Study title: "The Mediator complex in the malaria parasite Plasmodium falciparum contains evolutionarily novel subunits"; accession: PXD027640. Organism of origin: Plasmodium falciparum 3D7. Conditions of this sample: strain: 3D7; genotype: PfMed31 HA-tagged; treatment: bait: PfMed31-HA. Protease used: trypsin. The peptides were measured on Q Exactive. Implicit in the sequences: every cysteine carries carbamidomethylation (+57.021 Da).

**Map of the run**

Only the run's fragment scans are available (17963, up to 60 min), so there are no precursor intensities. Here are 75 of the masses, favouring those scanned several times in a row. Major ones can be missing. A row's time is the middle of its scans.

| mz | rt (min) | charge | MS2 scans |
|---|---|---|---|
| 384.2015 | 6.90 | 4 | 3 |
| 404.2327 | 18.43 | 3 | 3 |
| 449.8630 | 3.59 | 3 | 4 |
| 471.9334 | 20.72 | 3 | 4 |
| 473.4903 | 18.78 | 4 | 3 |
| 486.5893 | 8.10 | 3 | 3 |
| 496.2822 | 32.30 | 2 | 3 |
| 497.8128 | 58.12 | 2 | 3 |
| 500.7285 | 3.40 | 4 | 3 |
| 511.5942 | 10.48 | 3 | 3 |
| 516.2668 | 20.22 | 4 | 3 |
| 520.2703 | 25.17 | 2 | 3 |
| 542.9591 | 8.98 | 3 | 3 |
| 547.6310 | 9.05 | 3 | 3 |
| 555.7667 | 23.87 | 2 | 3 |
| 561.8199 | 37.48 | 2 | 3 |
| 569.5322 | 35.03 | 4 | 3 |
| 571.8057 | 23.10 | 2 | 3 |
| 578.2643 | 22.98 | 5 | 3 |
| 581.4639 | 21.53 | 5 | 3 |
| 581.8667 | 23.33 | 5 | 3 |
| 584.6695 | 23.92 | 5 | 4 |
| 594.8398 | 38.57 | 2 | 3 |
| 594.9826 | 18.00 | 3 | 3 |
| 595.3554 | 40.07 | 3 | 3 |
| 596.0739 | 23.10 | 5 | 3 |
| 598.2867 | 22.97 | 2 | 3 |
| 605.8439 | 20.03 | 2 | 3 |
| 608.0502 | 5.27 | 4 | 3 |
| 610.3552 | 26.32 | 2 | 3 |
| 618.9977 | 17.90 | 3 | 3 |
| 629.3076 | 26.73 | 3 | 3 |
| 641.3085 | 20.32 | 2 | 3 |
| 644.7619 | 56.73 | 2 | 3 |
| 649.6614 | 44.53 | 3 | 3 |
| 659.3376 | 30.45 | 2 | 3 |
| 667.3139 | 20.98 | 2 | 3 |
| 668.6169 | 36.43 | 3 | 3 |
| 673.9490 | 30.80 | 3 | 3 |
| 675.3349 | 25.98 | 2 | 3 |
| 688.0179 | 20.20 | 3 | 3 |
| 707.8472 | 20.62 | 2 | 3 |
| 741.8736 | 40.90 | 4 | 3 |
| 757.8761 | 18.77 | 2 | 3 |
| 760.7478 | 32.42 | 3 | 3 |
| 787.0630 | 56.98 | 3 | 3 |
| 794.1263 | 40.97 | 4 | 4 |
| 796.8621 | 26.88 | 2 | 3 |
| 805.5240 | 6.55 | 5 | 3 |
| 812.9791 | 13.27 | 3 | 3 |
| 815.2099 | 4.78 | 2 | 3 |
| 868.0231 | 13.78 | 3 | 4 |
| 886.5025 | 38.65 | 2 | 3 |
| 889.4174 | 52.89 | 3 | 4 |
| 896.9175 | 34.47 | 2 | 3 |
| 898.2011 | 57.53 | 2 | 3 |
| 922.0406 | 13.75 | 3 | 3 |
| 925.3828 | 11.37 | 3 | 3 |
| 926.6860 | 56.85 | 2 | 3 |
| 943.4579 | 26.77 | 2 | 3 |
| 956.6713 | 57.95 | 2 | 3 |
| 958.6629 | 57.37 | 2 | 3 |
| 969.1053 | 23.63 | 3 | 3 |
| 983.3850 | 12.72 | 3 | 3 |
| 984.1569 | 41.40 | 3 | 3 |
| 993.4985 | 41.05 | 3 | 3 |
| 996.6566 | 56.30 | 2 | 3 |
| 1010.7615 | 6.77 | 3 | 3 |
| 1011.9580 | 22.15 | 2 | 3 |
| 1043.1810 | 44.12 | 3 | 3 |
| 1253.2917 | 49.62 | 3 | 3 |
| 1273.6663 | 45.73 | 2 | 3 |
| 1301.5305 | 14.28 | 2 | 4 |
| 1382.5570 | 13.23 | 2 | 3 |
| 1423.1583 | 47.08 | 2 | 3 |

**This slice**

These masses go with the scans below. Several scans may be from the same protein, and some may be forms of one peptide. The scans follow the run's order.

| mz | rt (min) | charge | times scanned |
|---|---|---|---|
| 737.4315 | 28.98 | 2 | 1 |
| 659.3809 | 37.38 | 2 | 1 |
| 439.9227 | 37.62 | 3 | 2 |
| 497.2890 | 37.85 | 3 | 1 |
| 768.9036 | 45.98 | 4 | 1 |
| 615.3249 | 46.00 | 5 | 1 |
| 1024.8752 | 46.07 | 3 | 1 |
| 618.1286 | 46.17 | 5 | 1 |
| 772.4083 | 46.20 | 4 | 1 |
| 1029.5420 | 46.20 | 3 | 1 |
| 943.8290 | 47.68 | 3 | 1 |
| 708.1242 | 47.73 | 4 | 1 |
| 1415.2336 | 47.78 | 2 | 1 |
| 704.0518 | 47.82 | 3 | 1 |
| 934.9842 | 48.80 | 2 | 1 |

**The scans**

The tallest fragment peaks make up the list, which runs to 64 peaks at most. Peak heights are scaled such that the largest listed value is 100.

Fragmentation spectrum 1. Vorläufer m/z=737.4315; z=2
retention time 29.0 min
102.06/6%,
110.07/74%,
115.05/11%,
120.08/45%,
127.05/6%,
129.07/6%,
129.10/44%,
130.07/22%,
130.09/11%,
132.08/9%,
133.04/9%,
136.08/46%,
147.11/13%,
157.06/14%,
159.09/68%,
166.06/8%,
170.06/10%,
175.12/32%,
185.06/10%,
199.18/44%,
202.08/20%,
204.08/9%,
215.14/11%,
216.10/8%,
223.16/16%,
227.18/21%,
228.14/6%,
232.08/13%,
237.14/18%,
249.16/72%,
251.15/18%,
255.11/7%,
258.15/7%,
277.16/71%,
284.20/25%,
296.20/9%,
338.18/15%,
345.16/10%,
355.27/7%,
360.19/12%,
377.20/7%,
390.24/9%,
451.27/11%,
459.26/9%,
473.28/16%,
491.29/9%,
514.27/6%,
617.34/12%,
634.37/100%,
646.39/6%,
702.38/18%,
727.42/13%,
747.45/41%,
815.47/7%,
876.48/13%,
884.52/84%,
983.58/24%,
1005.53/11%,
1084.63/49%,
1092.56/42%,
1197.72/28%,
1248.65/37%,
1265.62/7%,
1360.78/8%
Shortlist:
- IYITVHIPFSKR (99%)
From: Large ribosomal subunit protein eL22 (PF3D7_0821700, Q8IB51)
Fragment ions:
m/z 175.12: y1 +R
m/z 634.37: y5
m/z 747.45: y6 +I
m/z 884.52: y7 +H
m/z 983.58: y8 +V
m/z 1197.72: y10 +IT
m/z 1360.78: y11 +Y
m/z 277.16: b2 +IY
m/z 390.24: b3 +I
m/z 491.29: b4 +T
m/z 727.42: b6 +VH
m/z 1084.63: b9 +IPF
m/z 617.34: y5-NH3
m/z 473.28: b4-H2O
m/z 249.16: a2
m/z 215.14: int(IT)
m/z 223.16: int(HI-CO)
m/z 237.14: int(VH)
m/z 251.15: int(HI)
m/z 338.18: int(TVH)
m/z 451.27: int(ITVH)
m/z 110.07: imm(H)
m/z 120.08: imm(F)
m/z 136.08: imm(Y)

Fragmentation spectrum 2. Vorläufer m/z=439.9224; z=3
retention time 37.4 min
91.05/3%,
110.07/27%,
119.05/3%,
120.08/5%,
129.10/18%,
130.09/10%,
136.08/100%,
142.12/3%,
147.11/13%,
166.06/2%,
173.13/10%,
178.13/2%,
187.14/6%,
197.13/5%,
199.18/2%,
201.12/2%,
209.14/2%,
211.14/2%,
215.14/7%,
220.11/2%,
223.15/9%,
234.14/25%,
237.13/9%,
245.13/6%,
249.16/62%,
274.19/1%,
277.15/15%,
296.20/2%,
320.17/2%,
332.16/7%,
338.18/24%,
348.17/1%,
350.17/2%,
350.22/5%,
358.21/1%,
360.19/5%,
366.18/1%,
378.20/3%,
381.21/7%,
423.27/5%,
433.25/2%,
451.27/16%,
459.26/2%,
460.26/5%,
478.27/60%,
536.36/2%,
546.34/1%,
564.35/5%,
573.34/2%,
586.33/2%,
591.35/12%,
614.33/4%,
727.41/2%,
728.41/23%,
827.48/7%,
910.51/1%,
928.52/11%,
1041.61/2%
Against scan 1, this peptide measures about 156.10 Da lighter. Shared peaks include scan 1's b2 and b6. Moved by the same mass: that scan's y5 to 478.27 (y4 here), y6 to 591.35 (y5 here), y7 to 728.41 (y6 here), y8 to 827.48 (y7 here), y10 to 1041.61 (y9 here).
Shortlist:
- IYITVHIPFSK (99%)
From: Large ribosomal subunit protein eL22 (PF3D7_0821700, Q8IB51)
Fragment ions:
m/z 147.11: y1 +K
m/z 234.14: y2 +S
m/z 381.21: y3 +F
m/z 478.27: y4 +P
m/z 591.35: y5 +I
m/z 728.41: y6 +H
m/z 827.48: y7 +V
m/z 928.52: y8 +T
m/z 1041.61: y9 +I
m/z 277.15: b2 +IY
m/z 727.41: b6
m/z 586.33: b10 2+
m/z 129.10: y1-H2O
m/z 130.09: y1-NH3
m/z 460.26: y4-H2O
m/z 573.34: y5-H2O
m/z 910.51: y8-H2O
m/z 249.16: a2
m/z 173.13: int(TV-CO)
m/z 187.14: int(IT-CO)
m/z 197.13: int(IT-H2O)
m/z 201.12: int(TV)
m/z 209.14: int(VH-CO)
m/z 211.14: int(IP)
m/z 215.14: int(IT)
m/z 237.13: int(VH)
m/z 245.13: int(PF)
m/z 320.17: int(TVH-H2O)
m/z 332.16: int(PFS)
m/z 338.18: int(TVH)
m/z 350.22: int(VHI)
m/z 358.21: int(IPF)
m/z 360.19: int(YIT-H2O)
m/z 378.20: int(YIT)
m/z 451.27: int(ITVH)
m/z 110.07: imm(H)
m/z 120.08: imm(F)
m/z 136.08: imm(Y)

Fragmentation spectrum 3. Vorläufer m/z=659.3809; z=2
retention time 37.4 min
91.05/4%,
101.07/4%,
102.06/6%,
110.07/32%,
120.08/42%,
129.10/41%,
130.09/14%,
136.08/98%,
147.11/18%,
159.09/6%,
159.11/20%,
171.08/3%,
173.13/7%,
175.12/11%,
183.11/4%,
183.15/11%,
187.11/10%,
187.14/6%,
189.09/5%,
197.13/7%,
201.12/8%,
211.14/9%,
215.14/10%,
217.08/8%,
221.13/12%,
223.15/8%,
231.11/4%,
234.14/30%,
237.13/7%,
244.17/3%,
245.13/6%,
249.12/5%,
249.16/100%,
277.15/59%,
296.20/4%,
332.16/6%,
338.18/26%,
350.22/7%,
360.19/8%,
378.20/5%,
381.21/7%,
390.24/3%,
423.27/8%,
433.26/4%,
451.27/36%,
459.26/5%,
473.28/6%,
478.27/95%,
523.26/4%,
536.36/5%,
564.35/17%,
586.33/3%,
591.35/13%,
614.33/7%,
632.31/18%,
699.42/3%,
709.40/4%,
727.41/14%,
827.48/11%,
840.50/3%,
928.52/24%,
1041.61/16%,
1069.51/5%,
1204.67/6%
Same neutral mass as scan 2, at another charge and at about the same time. Recurring here: scan 2's y1, y2, y3, y4, y5, y7, y8 and y9.
Shortlist:
- IYITVHIPFSK (99%)
From: Large ribosomal subunit protein eL22 (PF3D7_0821700, Q8IB51)
Fragment ions:
m/z 147.11: y1 +K
m/z 234.14: y2 +S
m/z 381.21: y3 +F
m/z 478.27: y4 +P
m/z 591.35: y5 +I
m/z 827.48: y7 +VH
m/z 928.52: y8 +T
m/z 1041.61: y9 +I
m/z 1204.67: y10 +Y
m/z 277.15: b2 +IY
m/z 390.24: b3 +I
m/z 727.41: b6 +TVH
m/z 840.50: b7 +I
m/z 586.33: b10 2+ +PFS
m/z 129.10: y1-H2O
m/z 130.09: y1-NH3
m/z 473.28: b4-H2O
m/z 709.40: b6-H2O
m/z 249.16: a2
m/z 699.42: a6
m/z 173.13: int(TV-CO)
m/z 183.11: int(TV-H2O)
m/z 183.15: int(IP-CO)
m/z 187.14: int(IT-CO)
m/z 197.13: int(IT-H2O)
m/z 201.12: int(TV)
m/z 211.14: int(IP)
m/z 215.14: int(IT)
m/z 237.13: int(VH)
m/z 245.13: int(PF)
m/z 332.16: int(PFS)
m/z 338.18: int(TVH)
m/z 350.22: int(VHI)
m/z 360.19: int(YIT-H2O)
m/z 378.20: int(YIT)
m/z 451.27: int(ITVH)
m/z 110.07: imm(H)
m/z 120.08: imm(F)
m/z 136.08: imm(Y)

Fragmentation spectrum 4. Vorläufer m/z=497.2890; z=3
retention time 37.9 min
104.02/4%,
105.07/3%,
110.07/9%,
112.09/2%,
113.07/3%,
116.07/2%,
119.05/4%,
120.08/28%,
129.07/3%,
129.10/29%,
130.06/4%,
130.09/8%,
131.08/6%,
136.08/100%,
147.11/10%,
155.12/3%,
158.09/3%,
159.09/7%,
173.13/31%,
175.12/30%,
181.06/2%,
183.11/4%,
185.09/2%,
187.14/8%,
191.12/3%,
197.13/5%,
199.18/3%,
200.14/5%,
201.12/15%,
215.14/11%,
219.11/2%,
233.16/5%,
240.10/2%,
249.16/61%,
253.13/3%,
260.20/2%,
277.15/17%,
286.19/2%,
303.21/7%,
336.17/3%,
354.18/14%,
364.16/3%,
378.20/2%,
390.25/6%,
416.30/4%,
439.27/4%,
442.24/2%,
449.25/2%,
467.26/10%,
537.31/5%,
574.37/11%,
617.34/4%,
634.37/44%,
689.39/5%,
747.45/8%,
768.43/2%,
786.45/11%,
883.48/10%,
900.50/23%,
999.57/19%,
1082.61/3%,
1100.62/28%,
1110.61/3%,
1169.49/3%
Relative to scan 1, the neutral mass is about 16.00 Da heavier. Shared peaks include that scan's b2, y1, y5 and y6. Shifted by that mass: that scan's b9 to 1100.62, y7 to 900.50, y8 to 999.57.
Shortlist:
- IYITVH(+15.99)IPFSKR (90%)
From: Large ribosomal subunit protein eL22 (PF3D7_0821700, Q8IB51)
Fragment ions:
m/z 175.12: y1 +R
m/z 303.21: y2 +K
m/z 537.31: y4 +FS
m/z 634.37: y5 +P
m/z 747.45: y6 +I
m/z 900.50: y7 +H(+15.99)
m/z 999.57: y8 +V
m/z 277.15: b2 +IY
m/z 1100.62: b9
m/z 158.09: y1-NH3
m/z 286.19: y2-NH3
m/z 617.34: y5-NH3
m/z 883.48: y7-NH3
m/z 442.24: y7-NH3 2+
m/z 1082.61: b9-H2O
m/z 249.16: a2
m/z 173.13: int(TV-CO)
m/z 183.11: int(TV-H2O)
m/z 187.14: int(IT-CO)
m/z 197.13: int(IT-H2O)
m/z 201.12: int(TV)
m/z 215.14: int(IT)
m/z 253.13: int(VH(+15.99))
m/z 336.17: int(TVH(+15.99)-H2O)
m/z 354.18: int(TVH(+15.99))
m/z 378.20: int(YIT)
m/z 467.26: int(ITVH(+15.99))
m/z 110.07: imm(H)
m/z 112.09: imm(R-NH3)
m/z 120.08: imm(F)
m/z 136.08: imm(Y)

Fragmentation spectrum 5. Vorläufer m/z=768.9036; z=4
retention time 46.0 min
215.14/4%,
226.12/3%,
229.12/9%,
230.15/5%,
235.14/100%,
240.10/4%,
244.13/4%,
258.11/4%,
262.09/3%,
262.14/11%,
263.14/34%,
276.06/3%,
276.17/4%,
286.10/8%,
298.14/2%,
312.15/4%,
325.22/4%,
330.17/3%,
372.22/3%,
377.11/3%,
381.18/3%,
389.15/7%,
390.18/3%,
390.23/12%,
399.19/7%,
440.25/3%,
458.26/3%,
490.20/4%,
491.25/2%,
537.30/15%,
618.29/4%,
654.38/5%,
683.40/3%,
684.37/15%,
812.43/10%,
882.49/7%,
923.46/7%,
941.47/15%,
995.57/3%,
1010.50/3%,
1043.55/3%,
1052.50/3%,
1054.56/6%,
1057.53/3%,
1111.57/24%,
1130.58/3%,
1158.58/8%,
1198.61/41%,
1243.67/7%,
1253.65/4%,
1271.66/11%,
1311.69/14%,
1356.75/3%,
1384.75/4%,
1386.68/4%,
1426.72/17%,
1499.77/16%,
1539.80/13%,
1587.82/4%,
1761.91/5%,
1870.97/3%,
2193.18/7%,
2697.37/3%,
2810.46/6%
Shortlist:
- YVLDCTKPVKDTILDISGLEQFFKDK (99%)
From: Large ribosomal subunit protein eL22 (PF3D7_0821700, Q8IB51)
Fragment ions:
m/z 262.14: y2 +DK
m/z 390.23: y3 +K
m/z 537.30: y4 +F
m/z 684.37: y5 +F
m/z 812.43: y6 +Q
m/z 941.47: y7 +E
m/z 1054.56: y8 +L
m/z 1111.57: y9 +G
m/z 1198.61: y10 +S
m/z 1311.69: y11 +I
m/z 1426.72: y12 +D
m/z 1539.80: y13 +L
m/z 2193.18: y19
m/z 2697.37: y23
m/z 2810.46: y24 +L
m/z 263.14: b2 +YV
m/z 491.25: b4 +LD
m/z 1761.91: b15
m/z 244.13: y2-H2O
m/z 372.22: y3-H2O
m/z 923.46: y7-H2O
m/z 235.14: a2
m/z 215.14: int(TI)
m/z 229.12: int(LD)
m/z 230.15: int(TK)
m/z 240.10: int(EQ-H2O)
m/z 258.11: int(EQ)
m/z 262.09: int(CT)
m/z 276.06: int(DC)
m/z 276.17: int(FK)
m/z 312.15: int(DTI-H2O)
m/z 325.22: int(KPV)
m/z 330.17: int(DTI)
m/z 377.11: int(DCT)
m/z 389.15: int(LDC)
m/z 390.18: int(CTK)
m/z 440.25: int(PVKD)
m/z 458.26: int(KDTI)
m/z 490.20: int(LDCT)
m/z 654.38: int(PVKDTI)

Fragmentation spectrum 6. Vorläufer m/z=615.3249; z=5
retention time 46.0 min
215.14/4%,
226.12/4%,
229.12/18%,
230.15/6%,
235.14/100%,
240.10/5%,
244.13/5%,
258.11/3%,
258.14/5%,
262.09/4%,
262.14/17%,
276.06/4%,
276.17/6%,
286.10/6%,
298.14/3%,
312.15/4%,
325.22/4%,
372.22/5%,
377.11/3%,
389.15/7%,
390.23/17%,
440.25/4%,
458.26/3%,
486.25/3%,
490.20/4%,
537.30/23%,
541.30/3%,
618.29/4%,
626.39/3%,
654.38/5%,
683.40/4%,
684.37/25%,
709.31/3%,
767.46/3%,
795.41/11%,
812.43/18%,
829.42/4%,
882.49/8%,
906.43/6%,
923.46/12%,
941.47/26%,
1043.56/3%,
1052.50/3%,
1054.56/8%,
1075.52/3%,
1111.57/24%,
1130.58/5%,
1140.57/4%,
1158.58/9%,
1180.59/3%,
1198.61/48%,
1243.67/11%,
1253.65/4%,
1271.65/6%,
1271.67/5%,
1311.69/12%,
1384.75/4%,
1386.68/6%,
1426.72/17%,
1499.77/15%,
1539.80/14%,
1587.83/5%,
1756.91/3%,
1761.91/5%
The same neutral mass as scan 5, in a different charge state and at about the same time. The peaks in common include scan 5's y6, y7, y8, y9, y10, y11, y12 and y13.
Shortlist:
- YVLDCTKPVKDTILDISGLEQFFKDK (90%)
From: Large ribosomal subunit protein eL22 (PF3D7_0821700, Q8IB51)
Fragment ions:
m/z 262.14: y2 +DK
m/z 390.23: y3 +K
m/z 537.30: y4 +F
m/z 684.37: y5 +F
m/z 812.43: y6 +Q
m/z 941.47: y7 +E
m/z 1054.56: y8 +L
m/z 1111.57: y9 +G
m/z 1198.61: y10 +S
m/z 1311.69: y11 +I
m/z 1426.72: y12 +D
m/z 1539.80: y13 +L
m/z 1761.91: b15
m/z 244.13: y2-H2O
m/z 372.22: y3-H2O
m/z 795.41: y6-NH3
m/z 923.46: y7-H2O
m/z 1180.59: y10-H2O
m/z 235.14: a2
m/z 215.14: int(TI)
m/z 229.12: int(LD)
m/z 230.15: int(TK)
m/z 240.10: int(EQ-H2O)
m/z 258.11: int(EQ)
m/z 258.14: int(ISG)
m/z 262.09: int(CT)
m/z 276.06: int(DC)
m/z 276.17: int(FK)
m/z 325.22: int(KPV)
m/z 377.11: int(DCT)
m/z 389.15: int(LDC)
m/z 440.25: int(PVKD)
m/z 458.26: int(KDTI)
m/z 490.20: int(LDCT)
m/z 541.30: int(PVKDT)
m/z 654.38: int(PVKDTI)

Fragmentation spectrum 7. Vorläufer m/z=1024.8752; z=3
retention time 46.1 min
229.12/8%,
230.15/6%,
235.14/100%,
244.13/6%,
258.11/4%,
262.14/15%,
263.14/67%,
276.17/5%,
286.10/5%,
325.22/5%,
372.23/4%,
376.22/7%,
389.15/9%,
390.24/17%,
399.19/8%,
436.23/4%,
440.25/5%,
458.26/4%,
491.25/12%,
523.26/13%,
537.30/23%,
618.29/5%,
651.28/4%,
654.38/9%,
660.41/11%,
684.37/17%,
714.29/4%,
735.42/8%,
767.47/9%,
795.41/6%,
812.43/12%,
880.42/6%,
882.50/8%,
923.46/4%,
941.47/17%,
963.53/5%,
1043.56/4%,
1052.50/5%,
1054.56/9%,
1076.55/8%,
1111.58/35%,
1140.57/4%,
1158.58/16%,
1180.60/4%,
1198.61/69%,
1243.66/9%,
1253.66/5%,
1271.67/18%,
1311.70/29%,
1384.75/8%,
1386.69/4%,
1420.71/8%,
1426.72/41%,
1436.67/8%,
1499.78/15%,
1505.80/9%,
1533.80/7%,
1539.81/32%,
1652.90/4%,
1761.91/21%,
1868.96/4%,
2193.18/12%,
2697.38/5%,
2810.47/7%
The same neutral mass as scan 6, at another charge and at about the same time. The peaks in common include that scan's y6, y7, y8, y9, y10, y11, y12 and y13.
Shortlist:
- YVLDCTKPVKDTILDISGLEQFFKDK (90%)
From: Large ribosomal subunit protein eL22 (PF3D7_0821700, Q8IB51)
Fragment ions:
m/z 262.14: y2 +DK
m/z 390.24: y3 +K
m/z 537.30: y4 +F
m/z 684.37: y5 +F
m/z 812.43: y6 +Q
m/z 941.47: y7 +E
m/z 1054.56: y8 +L
m/z 1111.58: y9 +G
m/z 1198.61: y10 +S
m/z 1311.70: y11 +I
m/z 1426.72: y12 +D
m/z 1539.81: y13 +L
m/z 1652.90: y14 +I
m/z 1868.96: y16 +DT
m/z 2193.18: y19 +PVK
m/z 2697.38: y23
m/z 2810.47: y24 +L
m/z 263.14: b2 +YV
m/z 376.22: b3 +L
m/z 491.25: b4 +D
m/z 651.28: b5 +C
m/z 880.42: b7 +TK
m/z 1076.55: b9 +PV
m/z 1420.71: b12 +KDT
m/z 1533.80: b13 +I
m/z 1761.91: b15 +LD
m/z 244.13: y2-H2O
m/z 372.23: y3-H2O
m/z 795.41: y6-NH3
m/z 923.46: y7-H2O
m/z 1180.60: y10-H2O
m/z 235.14: a2
m/z 1505.80: a13
m/z 229.12: int(LD)
m/z 230.15: int(TK)
m/z 258.11: int(EQ)
m/z 276.17: int(FK)
m/z 325.22: int(KPV)
m/z 389.15: int(LDC)
m/z 440.25: int(PVKD)
m/z 458.26: int(KDTI)
m/z 654.38: int(PVKDTI)
Likely also present: KITAFVPGDGCLNFIDENDEVLVSGFGR (3+), giving y4 436.23, y5 523.26, b6 660.41, y7 735.42, y9 963.53, y13 1436.67

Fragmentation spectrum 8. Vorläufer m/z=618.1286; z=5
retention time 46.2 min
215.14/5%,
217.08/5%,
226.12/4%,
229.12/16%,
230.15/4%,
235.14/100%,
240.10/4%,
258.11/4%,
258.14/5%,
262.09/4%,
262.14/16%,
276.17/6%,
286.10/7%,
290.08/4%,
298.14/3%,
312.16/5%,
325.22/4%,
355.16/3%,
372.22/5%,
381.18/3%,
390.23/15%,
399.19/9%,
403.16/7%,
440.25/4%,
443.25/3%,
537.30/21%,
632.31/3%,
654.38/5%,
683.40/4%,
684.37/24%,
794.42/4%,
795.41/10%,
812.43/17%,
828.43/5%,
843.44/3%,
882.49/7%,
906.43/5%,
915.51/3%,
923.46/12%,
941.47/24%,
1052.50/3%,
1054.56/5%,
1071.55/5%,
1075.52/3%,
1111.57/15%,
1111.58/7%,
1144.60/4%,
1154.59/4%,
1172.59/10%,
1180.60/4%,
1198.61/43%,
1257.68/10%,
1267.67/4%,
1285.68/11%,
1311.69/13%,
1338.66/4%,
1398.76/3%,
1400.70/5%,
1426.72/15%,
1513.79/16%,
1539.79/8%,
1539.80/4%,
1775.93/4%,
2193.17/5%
Shortlist:
- YVLD(+14.02)CTKPVKDTILDISGLEQFFKDK (50%)
- YVLDCTK(+14.02)PVKDTILDISGLEQFFKDK (20%)
- YVLDCTKPVKD(+14.02)TILDISGLEQFFKDK (10%)
- YVLDCTKPVK(+14.02)DTILDISGLEQFFKDK (5%)
From: Large ribosomal subunit protein eL22 (PF3D7_0821700, Q8IB51)
Fragment ions, assuming the first:
m/z 262.14: y2 +DK
m/z 390.23: y3 +K
m/z 537.30: y4 +F
m/z 684.37: y5 +F
m/z 812.43: y6 +Q
m/z 941.47: y7 +E
m/z 1054.56: y8 +L
m/z 1111.58: y9 +G
m/z 1198.61: y10 +S
m/z 1311.69: y11 +I
m/z 1426.72: y12 +D
m/z 1539.80: y13 +L
m/z 2193.17: y19
m/z 1775.93: b15
m/z 372.22: y3-H2O
m/z 794.42: y6-H2O
m/z 795.41: y6-NH3
m/z 923.46: y7-H2O
m/z 1180.60: y10-H2O
m/z 235.14: a2
m/z 215.14: int(TI)
m/z 217.08: int(DT)
m/z 229.12: int(LD)
m/z 230.15: int(TK)
m/z 240.10: int(EQ-H2O)
m/z 258.11: int(EQ)
m/z 258.14: int(ISG)
m/z 262.09: int(CT)
m/z 276.17: int(FK)
m/z 290.08: int(D(+14.02)C)
m/z 325.22: int(KPV)
m/z 403.16: int(LD(+14.02)C)
m/z 440.25: int(PVKD)
m/z 443.25: int(DTIL)
m/z 654.38: int(PVKDTI)

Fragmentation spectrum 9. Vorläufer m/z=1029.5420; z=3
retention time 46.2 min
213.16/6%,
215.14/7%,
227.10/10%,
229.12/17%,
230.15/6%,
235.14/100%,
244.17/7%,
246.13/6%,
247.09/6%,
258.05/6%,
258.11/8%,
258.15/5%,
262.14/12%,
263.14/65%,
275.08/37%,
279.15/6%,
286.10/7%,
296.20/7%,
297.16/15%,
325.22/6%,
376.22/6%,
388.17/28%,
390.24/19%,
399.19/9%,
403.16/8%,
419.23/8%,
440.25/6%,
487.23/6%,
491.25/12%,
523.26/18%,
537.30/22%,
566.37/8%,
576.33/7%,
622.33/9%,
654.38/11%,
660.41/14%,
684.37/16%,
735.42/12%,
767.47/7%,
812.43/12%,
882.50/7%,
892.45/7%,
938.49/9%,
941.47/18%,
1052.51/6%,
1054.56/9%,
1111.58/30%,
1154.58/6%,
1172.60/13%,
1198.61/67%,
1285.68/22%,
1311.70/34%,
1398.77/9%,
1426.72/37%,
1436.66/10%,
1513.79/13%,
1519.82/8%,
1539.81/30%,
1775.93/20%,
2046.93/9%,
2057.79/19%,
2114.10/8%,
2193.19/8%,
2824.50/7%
Compared with scan 7, the neutral mass is about 14.00 Da heavier. Shared peaks include scan 7's y7, y8, y9, y10, y11, y12, y13 and y19. Shifted by that mass: that scan's b15 to 1775.93, y24 to 2824.50.
Shortlist:
- YVLDCTK(+14.02)PVKDTILDISGLEQFFKDK (55%)
- YVLDCTKPVKD(+14.02)TILDISGLEQFFKDK (15%)
- YVLDCTKPVK(+14.02)DTILDISGLEQFFKDK (10%)
- YVLD(+14.02)CTKPVKDTILDISGLEQFFKDK (5%)
From: Large ribosomal subunit protein eL22 (PF3D7_0821700, Q8IB51)
Fragment ions, assuming the first:
m/z 262.14: y2 +DK
m/z 390.24: y3 +K
m/z 537.30: y4 +F
m/z 684.37: y5 +F
m/z 812.43: y6 +Q
m/z 941.47: y7 +E
m/z 1054.56: y8 +L
m/z 1111.58: y9 +G
m/z 1198.61: y10 +S
m/z 1311.70: y11 +I
m/z 1426.72: y12 +D
m/z 1539.81: y13 +L
m/z 2193.19: y19
m/z 2824.50: y24
m/z 263.14: b2 +YV
m/z 376.22: b3 +L
m/z 491.25: b4 +D
m/z 1775.93: b15
m/z 235.14: a2
m/z 213.16: int(VL)
m/z 215.14: int(TI)
m/z 229.12: int(LD)
m/z 244.17: int(TK(+14.02))
m/z 258.11: int(EQ)
m/z 258.15: int(ISG)
m/z 325.22: int(PVK)
m/z 440.25: int(PVKD)
m/z 654.38: int(PVKDTI)

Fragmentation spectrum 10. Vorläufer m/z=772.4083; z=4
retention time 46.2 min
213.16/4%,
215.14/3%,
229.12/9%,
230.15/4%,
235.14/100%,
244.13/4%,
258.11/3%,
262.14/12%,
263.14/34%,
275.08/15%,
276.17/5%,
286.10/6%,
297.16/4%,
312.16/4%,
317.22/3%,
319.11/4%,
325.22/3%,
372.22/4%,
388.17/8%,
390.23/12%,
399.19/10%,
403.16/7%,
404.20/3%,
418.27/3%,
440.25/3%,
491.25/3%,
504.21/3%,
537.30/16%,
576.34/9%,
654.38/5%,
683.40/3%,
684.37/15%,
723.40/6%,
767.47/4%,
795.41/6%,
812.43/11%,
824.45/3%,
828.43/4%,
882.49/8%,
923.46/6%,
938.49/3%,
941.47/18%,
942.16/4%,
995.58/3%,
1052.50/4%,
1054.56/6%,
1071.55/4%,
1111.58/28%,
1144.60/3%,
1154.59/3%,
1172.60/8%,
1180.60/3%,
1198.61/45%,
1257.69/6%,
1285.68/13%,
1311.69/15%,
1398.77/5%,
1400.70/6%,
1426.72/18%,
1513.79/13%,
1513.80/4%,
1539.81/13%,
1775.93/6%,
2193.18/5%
Shortlist:
- YVLDCTK(+14.02)PVKDTILDISGLEQFFKDK (45%)
- YVLDCTKPVKD(+14.02)TILDISGLEQFFKDK (20%)
- YVLDCTKPVK(+14.02)DTILDISGLEQFFKDK (10%)
- YVLD(+14.02)CTKPVKDTILDISGLEQFFKDK (10%)
From: Large ribosomal subunit protein eL22 (PF3D7_0821700, Q8IB51)
Fragment ions, assuming the first:
m/z 262.14: y2 +DK
m/z 390.23: y3 +K
m/z 537.30: y4 +F
m/z 684.37: y5 +F
m/z 812.43: y6 +Q
m/z 941.47: y7 +E
m/z 1054.56: y8 +L
m/z 1111.58: y9 +G
m/z 1198.61: y10 +S
m/z 1311.69: y11 +I
m/z 1426.72: y12 +D
m/z 1539.81: y13 +L
m/z 2193.18: y19
m/z 942.16: y24 3+
m/z 263.14: b2 +YV
m/z 491.25: b4 +LD
m/z 1775.93: b15
m/z 244.13: y2-H2O
m/z 372.22: y3-H2O
m/z 795.41: y6-NH3
m/z 923.46: y7-H2O
m/z 1180.60: y10-H2O
m/z 235.14: a2
m/z 213.16: int(VL)
m/z 215.14: int(TI)
m/z 229.12: int(LD)
m/z 258.11: int(EQ)
m/z 276.17: int(FK)
m/z 325.22: int(PVK)
m/z 404.20: int(CTK(+14.02))
m/z 440.25: int(PVKD)
m/z 654.38: int(PVKDTI)

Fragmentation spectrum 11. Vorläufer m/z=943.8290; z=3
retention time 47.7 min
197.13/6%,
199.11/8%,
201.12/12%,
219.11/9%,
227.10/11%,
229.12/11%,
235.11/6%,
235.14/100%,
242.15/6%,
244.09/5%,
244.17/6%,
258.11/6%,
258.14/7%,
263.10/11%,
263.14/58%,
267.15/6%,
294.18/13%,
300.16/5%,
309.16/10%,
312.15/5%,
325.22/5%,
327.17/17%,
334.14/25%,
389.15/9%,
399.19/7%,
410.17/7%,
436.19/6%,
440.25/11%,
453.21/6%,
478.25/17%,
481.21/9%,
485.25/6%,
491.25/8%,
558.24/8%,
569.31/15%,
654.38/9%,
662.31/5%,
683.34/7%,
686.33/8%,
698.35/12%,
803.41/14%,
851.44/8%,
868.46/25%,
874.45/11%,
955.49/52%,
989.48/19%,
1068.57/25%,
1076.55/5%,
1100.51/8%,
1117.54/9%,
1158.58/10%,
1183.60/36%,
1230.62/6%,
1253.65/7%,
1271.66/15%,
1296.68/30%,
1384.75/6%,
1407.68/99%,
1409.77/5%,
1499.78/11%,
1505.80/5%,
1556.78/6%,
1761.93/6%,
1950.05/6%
Compared with scan 5, the neutral mass is about 243.12 Da lighter. Recurring here: scan 5's b2 and b4. Moved by the same mass: scan 5's y4 to 294.18 (y2 here), y6 to 569.31 (y4 here), y7 to 698.35 (y5 here), y9 to 868.46 (y7 here), y10 to 955.49 (y8 here).
Shortlist:
- YVLDCTKPVKDTILDISGLEQFFK (99%)
From: Large ribosomal subunit protein eL22 (PF3D7_0821700, Q8IB51)
Fragment ions:
m/z 294.18: y2 +FK
m/z 569.31: y4 +QF
m/z 698.35: y5 +E
m/z 868.46: y7 +GL
m/z 955.49: y8 +S
m/z 478.25: y8 2+
m/z 1068.57: y9 +I
m/z 1183.60: y10 +D
m/z 1296.68: y11 +L
m/z 1409.77: y12 +I
m/z 1950.05: y17
m/z 263.14: b2 +YV
m/z 491.25: b4 +LD
m/z 1076.55: b9
m/z 851.44: y7-NH3
m/z 235.14: a2
m/z 197.13: int(PV)
m/z 201.12: int(IS)
m/z 229.12: int(LD)
m/z 258.11: int(EQ)
m/z 258.14: int(ISG)
m/z 300.16: int(GLE)
m/z 325.22: int(KPV)
m/z 389.15: int(LDC)
m/z 440.25: int(PVKD)
m/z 654.38: int(PVKDTI)

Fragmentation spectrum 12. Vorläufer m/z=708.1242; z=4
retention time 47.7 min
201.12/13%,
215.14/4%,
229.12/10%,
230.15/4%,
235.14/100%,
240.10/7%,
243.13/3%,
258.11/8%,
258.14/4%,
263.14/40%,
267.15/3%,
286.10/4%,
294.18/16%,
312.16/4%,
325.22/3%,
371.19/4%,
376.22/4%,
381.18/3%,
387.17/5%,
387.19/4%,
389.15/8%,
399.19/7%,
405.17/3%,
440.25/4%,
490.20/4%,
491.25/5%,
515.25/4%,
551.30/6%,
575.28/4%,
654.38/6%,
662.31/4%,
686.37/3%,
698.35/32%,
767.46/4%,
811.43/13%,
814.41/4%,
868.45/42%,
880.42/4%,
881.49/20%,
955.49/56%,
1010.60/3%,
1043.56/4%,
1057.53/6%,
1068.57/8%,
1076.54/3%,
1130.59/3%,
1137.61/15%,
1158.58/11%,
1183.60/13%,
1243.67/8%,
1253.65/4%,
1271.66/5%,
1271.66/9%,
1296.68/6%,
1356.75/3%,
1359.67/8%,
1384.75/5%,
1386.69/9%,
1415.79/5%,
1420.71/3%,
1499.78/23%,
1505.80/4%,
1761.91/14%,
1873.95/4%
The same neutral mass as scan 11, in a different charge state and at about the same time. Shared peaks include scan 11's b9, y2, y5, y7, y8, y9, y10 and y11.
Shortlist:
- YVLDCTKPVKDTILDISGLEQFFK (99%)
From: Large ribosomal subunit protein eL22 (PF3D7_0821700, Q8IB51)
Fragment ions:
m/z 294.18: y2 +FK
m/z 698.35: y5 +EQF
m/z 811.43: y6 +L
m/z 868.45: y7 +G
m/z 955.49: y8 +S
m/z 1068.57: y9 +I
m/z 1183.60: y10 +D
m/z 1296.68: y11 +L
m/z 263.14: b2 +YV
m/z 376.22: b3 +L
m/z 491.25: b4 +D
m/z 880.42: b7 +CTK
m/z 1076.54: b9 +PV
m/z 1420.71: b12 +KDT
m/z 1761.91: b15 +ILD
m/z 551.30: y4-H2O
m/z 235.14: a2
m/z 201.12: int(IS)
m/z 215.14: int(TI)
m/z 229.12: int(LD)
m/z 230.15: int(TK)
m/z 240.10: int(EQ-H2O)
m/z 243.13: int(LE)
m/z 258.11: int(EQ)
m/z 258.14: int(ISG)
m/z 325.22: int(KPV)
m/z 371.19: int(LEQ)
m/z 387.17: int(EQF-H2O)
m/z 387.19: int(SGLE)
m/z 389.15: int(LDC)
m/z 405.17: int(EQF)
m/z 440.25: int(PVKD)
m/z 490.20: int(LDCT)
m/z 654.38: int(PVKDTI)

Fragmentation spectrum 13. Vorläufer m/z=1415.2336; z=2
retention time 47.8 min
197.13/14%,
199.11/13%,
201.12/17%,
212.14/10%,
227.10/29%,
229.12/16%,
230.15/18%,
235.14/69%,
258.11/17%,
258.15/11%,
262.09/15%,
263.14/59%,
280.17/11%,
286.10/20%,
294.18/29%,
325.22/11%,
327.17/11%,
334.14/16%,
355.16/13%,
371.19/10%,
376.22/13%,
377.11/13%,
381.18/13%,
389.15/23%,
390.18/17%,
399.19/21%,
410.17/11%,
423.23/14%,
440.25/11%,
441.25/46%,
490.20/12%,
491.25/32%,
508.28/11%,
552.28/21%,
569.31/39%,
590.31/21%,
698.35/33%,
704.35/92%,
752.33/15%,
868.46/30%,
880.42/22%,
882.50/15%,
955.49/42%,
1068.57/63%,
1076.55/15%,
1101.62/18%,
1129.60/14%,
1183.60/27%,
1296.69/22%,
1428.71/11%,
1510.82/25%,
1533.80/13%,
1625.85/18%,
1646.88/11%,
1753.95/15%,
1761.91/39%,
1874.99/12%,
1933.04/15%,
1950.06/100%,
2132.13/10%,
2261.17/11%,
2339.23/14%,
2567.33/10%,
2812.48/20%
The same neutral mass as scan 11, at another charge and at about the same time. The peaks in common include that scan's y4, y5, y7, y8, y9, y10, y11 and y17.
Shortlist:
- YVLDCTKPVKDTILDISGLEQFFK (99%)
From: Large ribosomal subunit protein eL22 (PF3D7_0821700, Q8IB51)
Fragment ions:
m/z 294.18: y2 +FK
m/z 441.25: y3 +F
m/z 569.31: y4 +Q
m/z 698.35: y5 +E
m/z 868.46: y7 +GL
m/z 955.49: y8 +S
m/z 1068.57: y9 +I
m/z 1183.60: y10 +D
m/z 1296.69: y11 +L
m/z 1510.82: y13 +TI
m/z 1625.85: y14 +D
m/z 1753.95: y15 +K
m/z 1950.06: y17 +PV
m/z 2339.23: y20 +CTK
m/z 2567.33: y22 +LD
m/z 263.14: b2 +YV
m/z 376.22: b3 +L
m/z 491.25: b4 +D
m/z 752.33: b6 +CT
m/z 880.42: b7 +K
m/z 1076.55: b9 +PV
m/z 1533.80: b13
m/z 1646.88: b14 +L
m/z 1761.91: b15 +D
m/z 1874.99: b16 +I
m/z 2132.13: b19 +SGL
m/z 2261.17: b20 +E
m/z 552.28: y4-NH3
m/z 1933.04: y17-NH3
m/z 235.14: a2
m/z 197.13: int(PV)
m/z 201.12: int(IS)
m/z 212.14: int(TK-H2O)
m/z 229.12: int(LD)
m/z 230.15: int(TK)
m/z 258.11: int(EQ)
m/z 258.15: int(ISG)
m/z 262.09: int(CT)
m/z 325.22: int(KPV)
m/z 371.19: int(LEQ)
m/z 377.11: int(DCT)
m/z 389.15: int(LDC)
m/z 390.18: int(CTK)
m/z 440.25: int(PVKD)
m/z 490.20: int(LDCT)

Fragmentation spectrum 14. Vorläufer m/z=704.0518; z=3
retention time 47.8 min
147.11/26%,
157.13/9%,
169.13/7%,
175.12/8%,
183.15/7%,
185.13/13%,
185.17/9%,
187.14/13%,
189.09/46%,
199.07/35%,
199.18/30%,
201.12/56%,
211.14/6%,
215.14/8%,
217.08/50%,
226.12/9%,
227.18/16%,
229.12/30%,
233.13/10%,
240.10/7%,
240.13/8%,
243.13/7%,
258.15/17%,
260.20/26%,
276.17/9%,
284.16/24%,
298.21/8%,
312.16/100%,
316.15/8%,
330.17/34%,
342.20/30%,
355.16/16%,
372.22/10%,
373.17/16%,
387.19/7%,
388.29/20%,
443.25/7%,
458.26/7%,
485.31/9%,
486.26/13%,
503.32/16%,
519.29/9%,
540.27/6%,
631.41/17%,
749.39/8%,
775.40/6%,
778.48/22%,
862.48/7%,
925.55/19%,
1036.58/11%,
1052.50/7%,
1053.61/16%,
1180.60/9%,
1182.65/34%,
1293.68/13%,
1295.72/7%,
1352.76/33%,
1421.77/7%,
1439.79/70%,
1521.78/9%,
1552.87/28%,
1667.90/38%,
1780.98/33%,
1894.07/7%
Shortlist:
- DTILDISGLEQFFKDKIK (99%)
From: Large ribosomal subunit protein eL22 (PF3D7_0821700, Q8IB51)
Fragment ions:
m/z 147.11: y1 +K
m/z 260.20: y2 +I
m/z 388.29: y3 +K
m/z 503.32: y4 +D
m/z 631.41: y5 +K
m/z 778.48: y6 +F
m/z 925.55: y7 +F
m/z 1053.61: y8 +Q
m/z 1182.65: y9 +E
m/z 1352.76: y11 +GL
m/z 1439.79: y12 +S
m/z 1552.87: y13 +I
m/z 1667.90: y14 +D
m/z 1780.98: y15 +L
m/z 1894.07: y16 +I
m/z 217.08: b2 +DT
m/z 330.17: b3 +I
m/z 443.25: b4 +L
m/z 485.31: y4-H2O
m/z 1036.58: y8-NH3
m/z 1421.77: y12-H2O
m/z 199.07: b2-H2O
m/z 312.16: b3-H2O
m/z 540.27: b5-H2O
m/z 189.09: a2
m/z 187.14: int(TI-CO)
m/z 199.18: int(IL-CO)
m/z 201.12: int(IS)
m/z 215.14: int(TI)
m/z 227.18: int(IL)
m/z 229.12: int(LD)
m/z 240.13: int(ISG-H2O)
m/z 243.13: int(LE)
m/z 258.15: int(ISG)
m/z 276.17: int(FK)
m/z 316.15: int(DIS)
m/z 342.20: int(ILD)
m/z 372.22: int(KDK)
m/z 373.17: int(DISG)
m/z 387.19: int(SGLE)
m/z 519.29: int(FKDK)

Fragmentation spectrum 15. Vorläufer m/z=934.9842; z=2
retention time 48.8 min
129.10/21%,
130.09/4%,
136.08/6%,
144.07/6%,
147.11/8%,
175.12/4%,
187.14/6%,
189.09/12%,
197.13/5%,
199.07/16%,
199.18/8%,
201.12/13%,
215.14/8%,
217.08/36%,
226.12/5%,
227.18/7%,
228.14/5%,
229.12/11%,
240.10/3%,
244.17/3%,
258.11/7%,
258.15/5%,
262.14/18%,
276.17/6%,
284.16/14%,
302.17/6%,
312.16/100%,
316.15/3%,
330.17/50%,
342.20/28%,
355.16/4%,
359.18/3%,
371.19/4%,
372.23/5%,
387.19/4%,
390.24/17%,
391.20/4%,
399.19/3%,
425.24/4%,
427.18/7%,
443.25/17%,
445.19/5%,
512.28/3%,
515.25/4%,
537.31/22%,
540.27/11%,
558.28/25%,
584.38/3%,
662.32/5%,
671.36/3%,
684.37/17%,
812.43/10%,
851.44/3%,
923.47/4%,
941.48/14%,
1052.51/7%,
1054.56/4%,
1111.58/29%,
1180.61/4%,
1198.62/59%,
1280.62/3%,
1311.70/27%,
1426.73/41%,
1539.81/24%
Relative to scan 14, this peptide measures about 241.18 Da lighter. Recurring here: that scan's b2, b3, b4 and y1. Moved by the same mass: scan 14's y4 to 262.14 (y2 here), y5 to 390.24 (y3 here), y6 to 537.31 (y4 here), y7 to 684.37 (y5 here), y8 to 812.43 (y6 here).
Shortlist:
- DTILDISGLEQFFKDK (99%)
From: Large ribosomal subunit protein eL22 (PF3D7_0821700, Q8IB51)
Fragment ions:
m/z 147.11: y1 +K
m/z 262.14: y2 +D
m/z 390.24: y3 +K
m/z 537.31: y4 +F
m/z 684.37: y5 +F
m/z 812.43: y6 +Q
m/z 941.48: y7 +E
m/z 1054.56: y8 +L
m/z 1111.58: y9 +G
m/z 1198.62: y10 +S
m/z 1311.70: y11 +I
m/z 1426.73: y12 +D
m/z 1539.81: y13 +L
m/z 217.08: b2 +DT
m/z 330.17: b3 +I
m/z 443.25: b4 +L
m/z 558.28: b5 +D
m/z 671.36: b6 +I
m/z 129.10: y1-H2O
m/z 130.09: y1-NH3
m/z 372.23: y3-H2O
m/z 923.47: y7-H2O
m/z 1180.61: y10-H2O
m/z 199.07: b2-H2O
m/z 312.16: b3-H2O
m/z 425.24: b4-H2O
m/z 540.27: b5-H2O
m/z 189.09: a2
m/z 302.17: a3
m/z 187.14: int(TI-CO)
m/z 197.13: int(TI-H2O)
m/z 199.18: int(IL-CO)
m/z 201.12: int(IS)
m/z 215.14: int(TI)
m/z 227.18: int(IL)
m/z 229.12: int(LD)
m/z 240.10: int(EQ-H2O)
m/z 258.11: int(EQ)
m/z 258.15: int(ISG)
m/z 276.17: int(FK)
m/z 316.15: int(DIS)
m/z 342.20: int(ILD)
m/z 371.19: int(LEQ)
m/z 387.19: int(SGLE)
m/z 391.20: int(FKD)

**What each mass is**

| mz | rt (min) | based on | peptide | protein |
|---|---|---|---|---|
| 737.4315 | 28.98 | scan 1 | IYITVHIPFSKR | Large ribosomal subunit protein eL22 (Q8IB51) |
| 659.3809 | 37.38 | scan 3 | IYITVHIPFSK | Large ribosomal subunit protein eL22 (Q8IB51) |
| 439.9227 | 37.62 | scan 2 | IYITVHIPFSK | Large ribosomal subunit protein eL22 (Q8IB51) |
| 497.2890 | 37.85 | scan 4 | IYITVH(+15.99)IPFSKR | Large ribosomal subunit protein eL22 (Q8IB51) |
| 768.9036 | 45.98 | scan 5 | YVLDCTKPVKDTILDISGLEQFFKDK | Large ribosomal subunit protein eL22 (Q8IB51) |
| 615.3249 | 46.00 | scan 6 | YVLDCTKPVKDTILDISGLEQFFKDK | Large ribosomal subunit protein eL22 (Q8IB51) |
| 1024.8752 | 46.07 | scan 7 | YVLDCTKPVKDTILDISGLEQFFKDK | Large ribosomal subunit protein eL22 (Q8IB51) |
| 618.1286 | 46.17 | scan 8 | YVLD(+14.02)CTKPVKDTILDISGLEQFFKDK (site uncertain) | Large ribosomal subunit protein eL22 (Q8IB51) |
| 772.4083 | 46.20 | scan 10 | YVLDCTK(+14.02)PVKDTILDISGLEQFFKDK (site uncertain) | Large ribosomal subunit protein eL22 (Q8IB51) |
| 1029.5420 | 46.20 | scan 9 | YVLDCTK(+14.02)PVKDTILDISGLEQFFKDK (site uncertain) | Large ribosomal subunit protein eL22 (Q8IB51) |
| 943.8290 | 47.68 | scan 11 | YVLDCTKPVKDTILDISGLEQFFK | Large ribosomal subunit protein eL22 (Q8IB51) |
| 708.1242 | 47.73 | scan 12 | YVLDCTKPVKDTILDISGLEQFFK | Large ribosomal subunit protein eL22 (Q8IB51) |
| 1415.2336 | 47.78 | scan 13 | YVLDCTKPVKDTILDISGLEQFFK | Large ribosomal subunit protein eL22 (Q8IB51) |
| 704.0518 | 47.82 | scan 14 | DTILDISGLEQFFKDKIK | Large ribosomal subunit protein eL22 (Q8IB51) |
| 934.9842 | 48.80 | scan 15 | DTILDISGLEQFFKDK | Large ribosomal subunit protein eL22 (Q8IB51) |

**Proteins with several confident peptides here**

- Scans 1, 2, 3, 4, 5, 6, 7, 8, 9, 10, 11, 12, 13, 14 and 15: 6 peptides of Large ribosomal subunit protein eL22 (PF3D7_0821700, Q8IB51). These scans cover residues 42-69 and 90-101 of its 139 residues.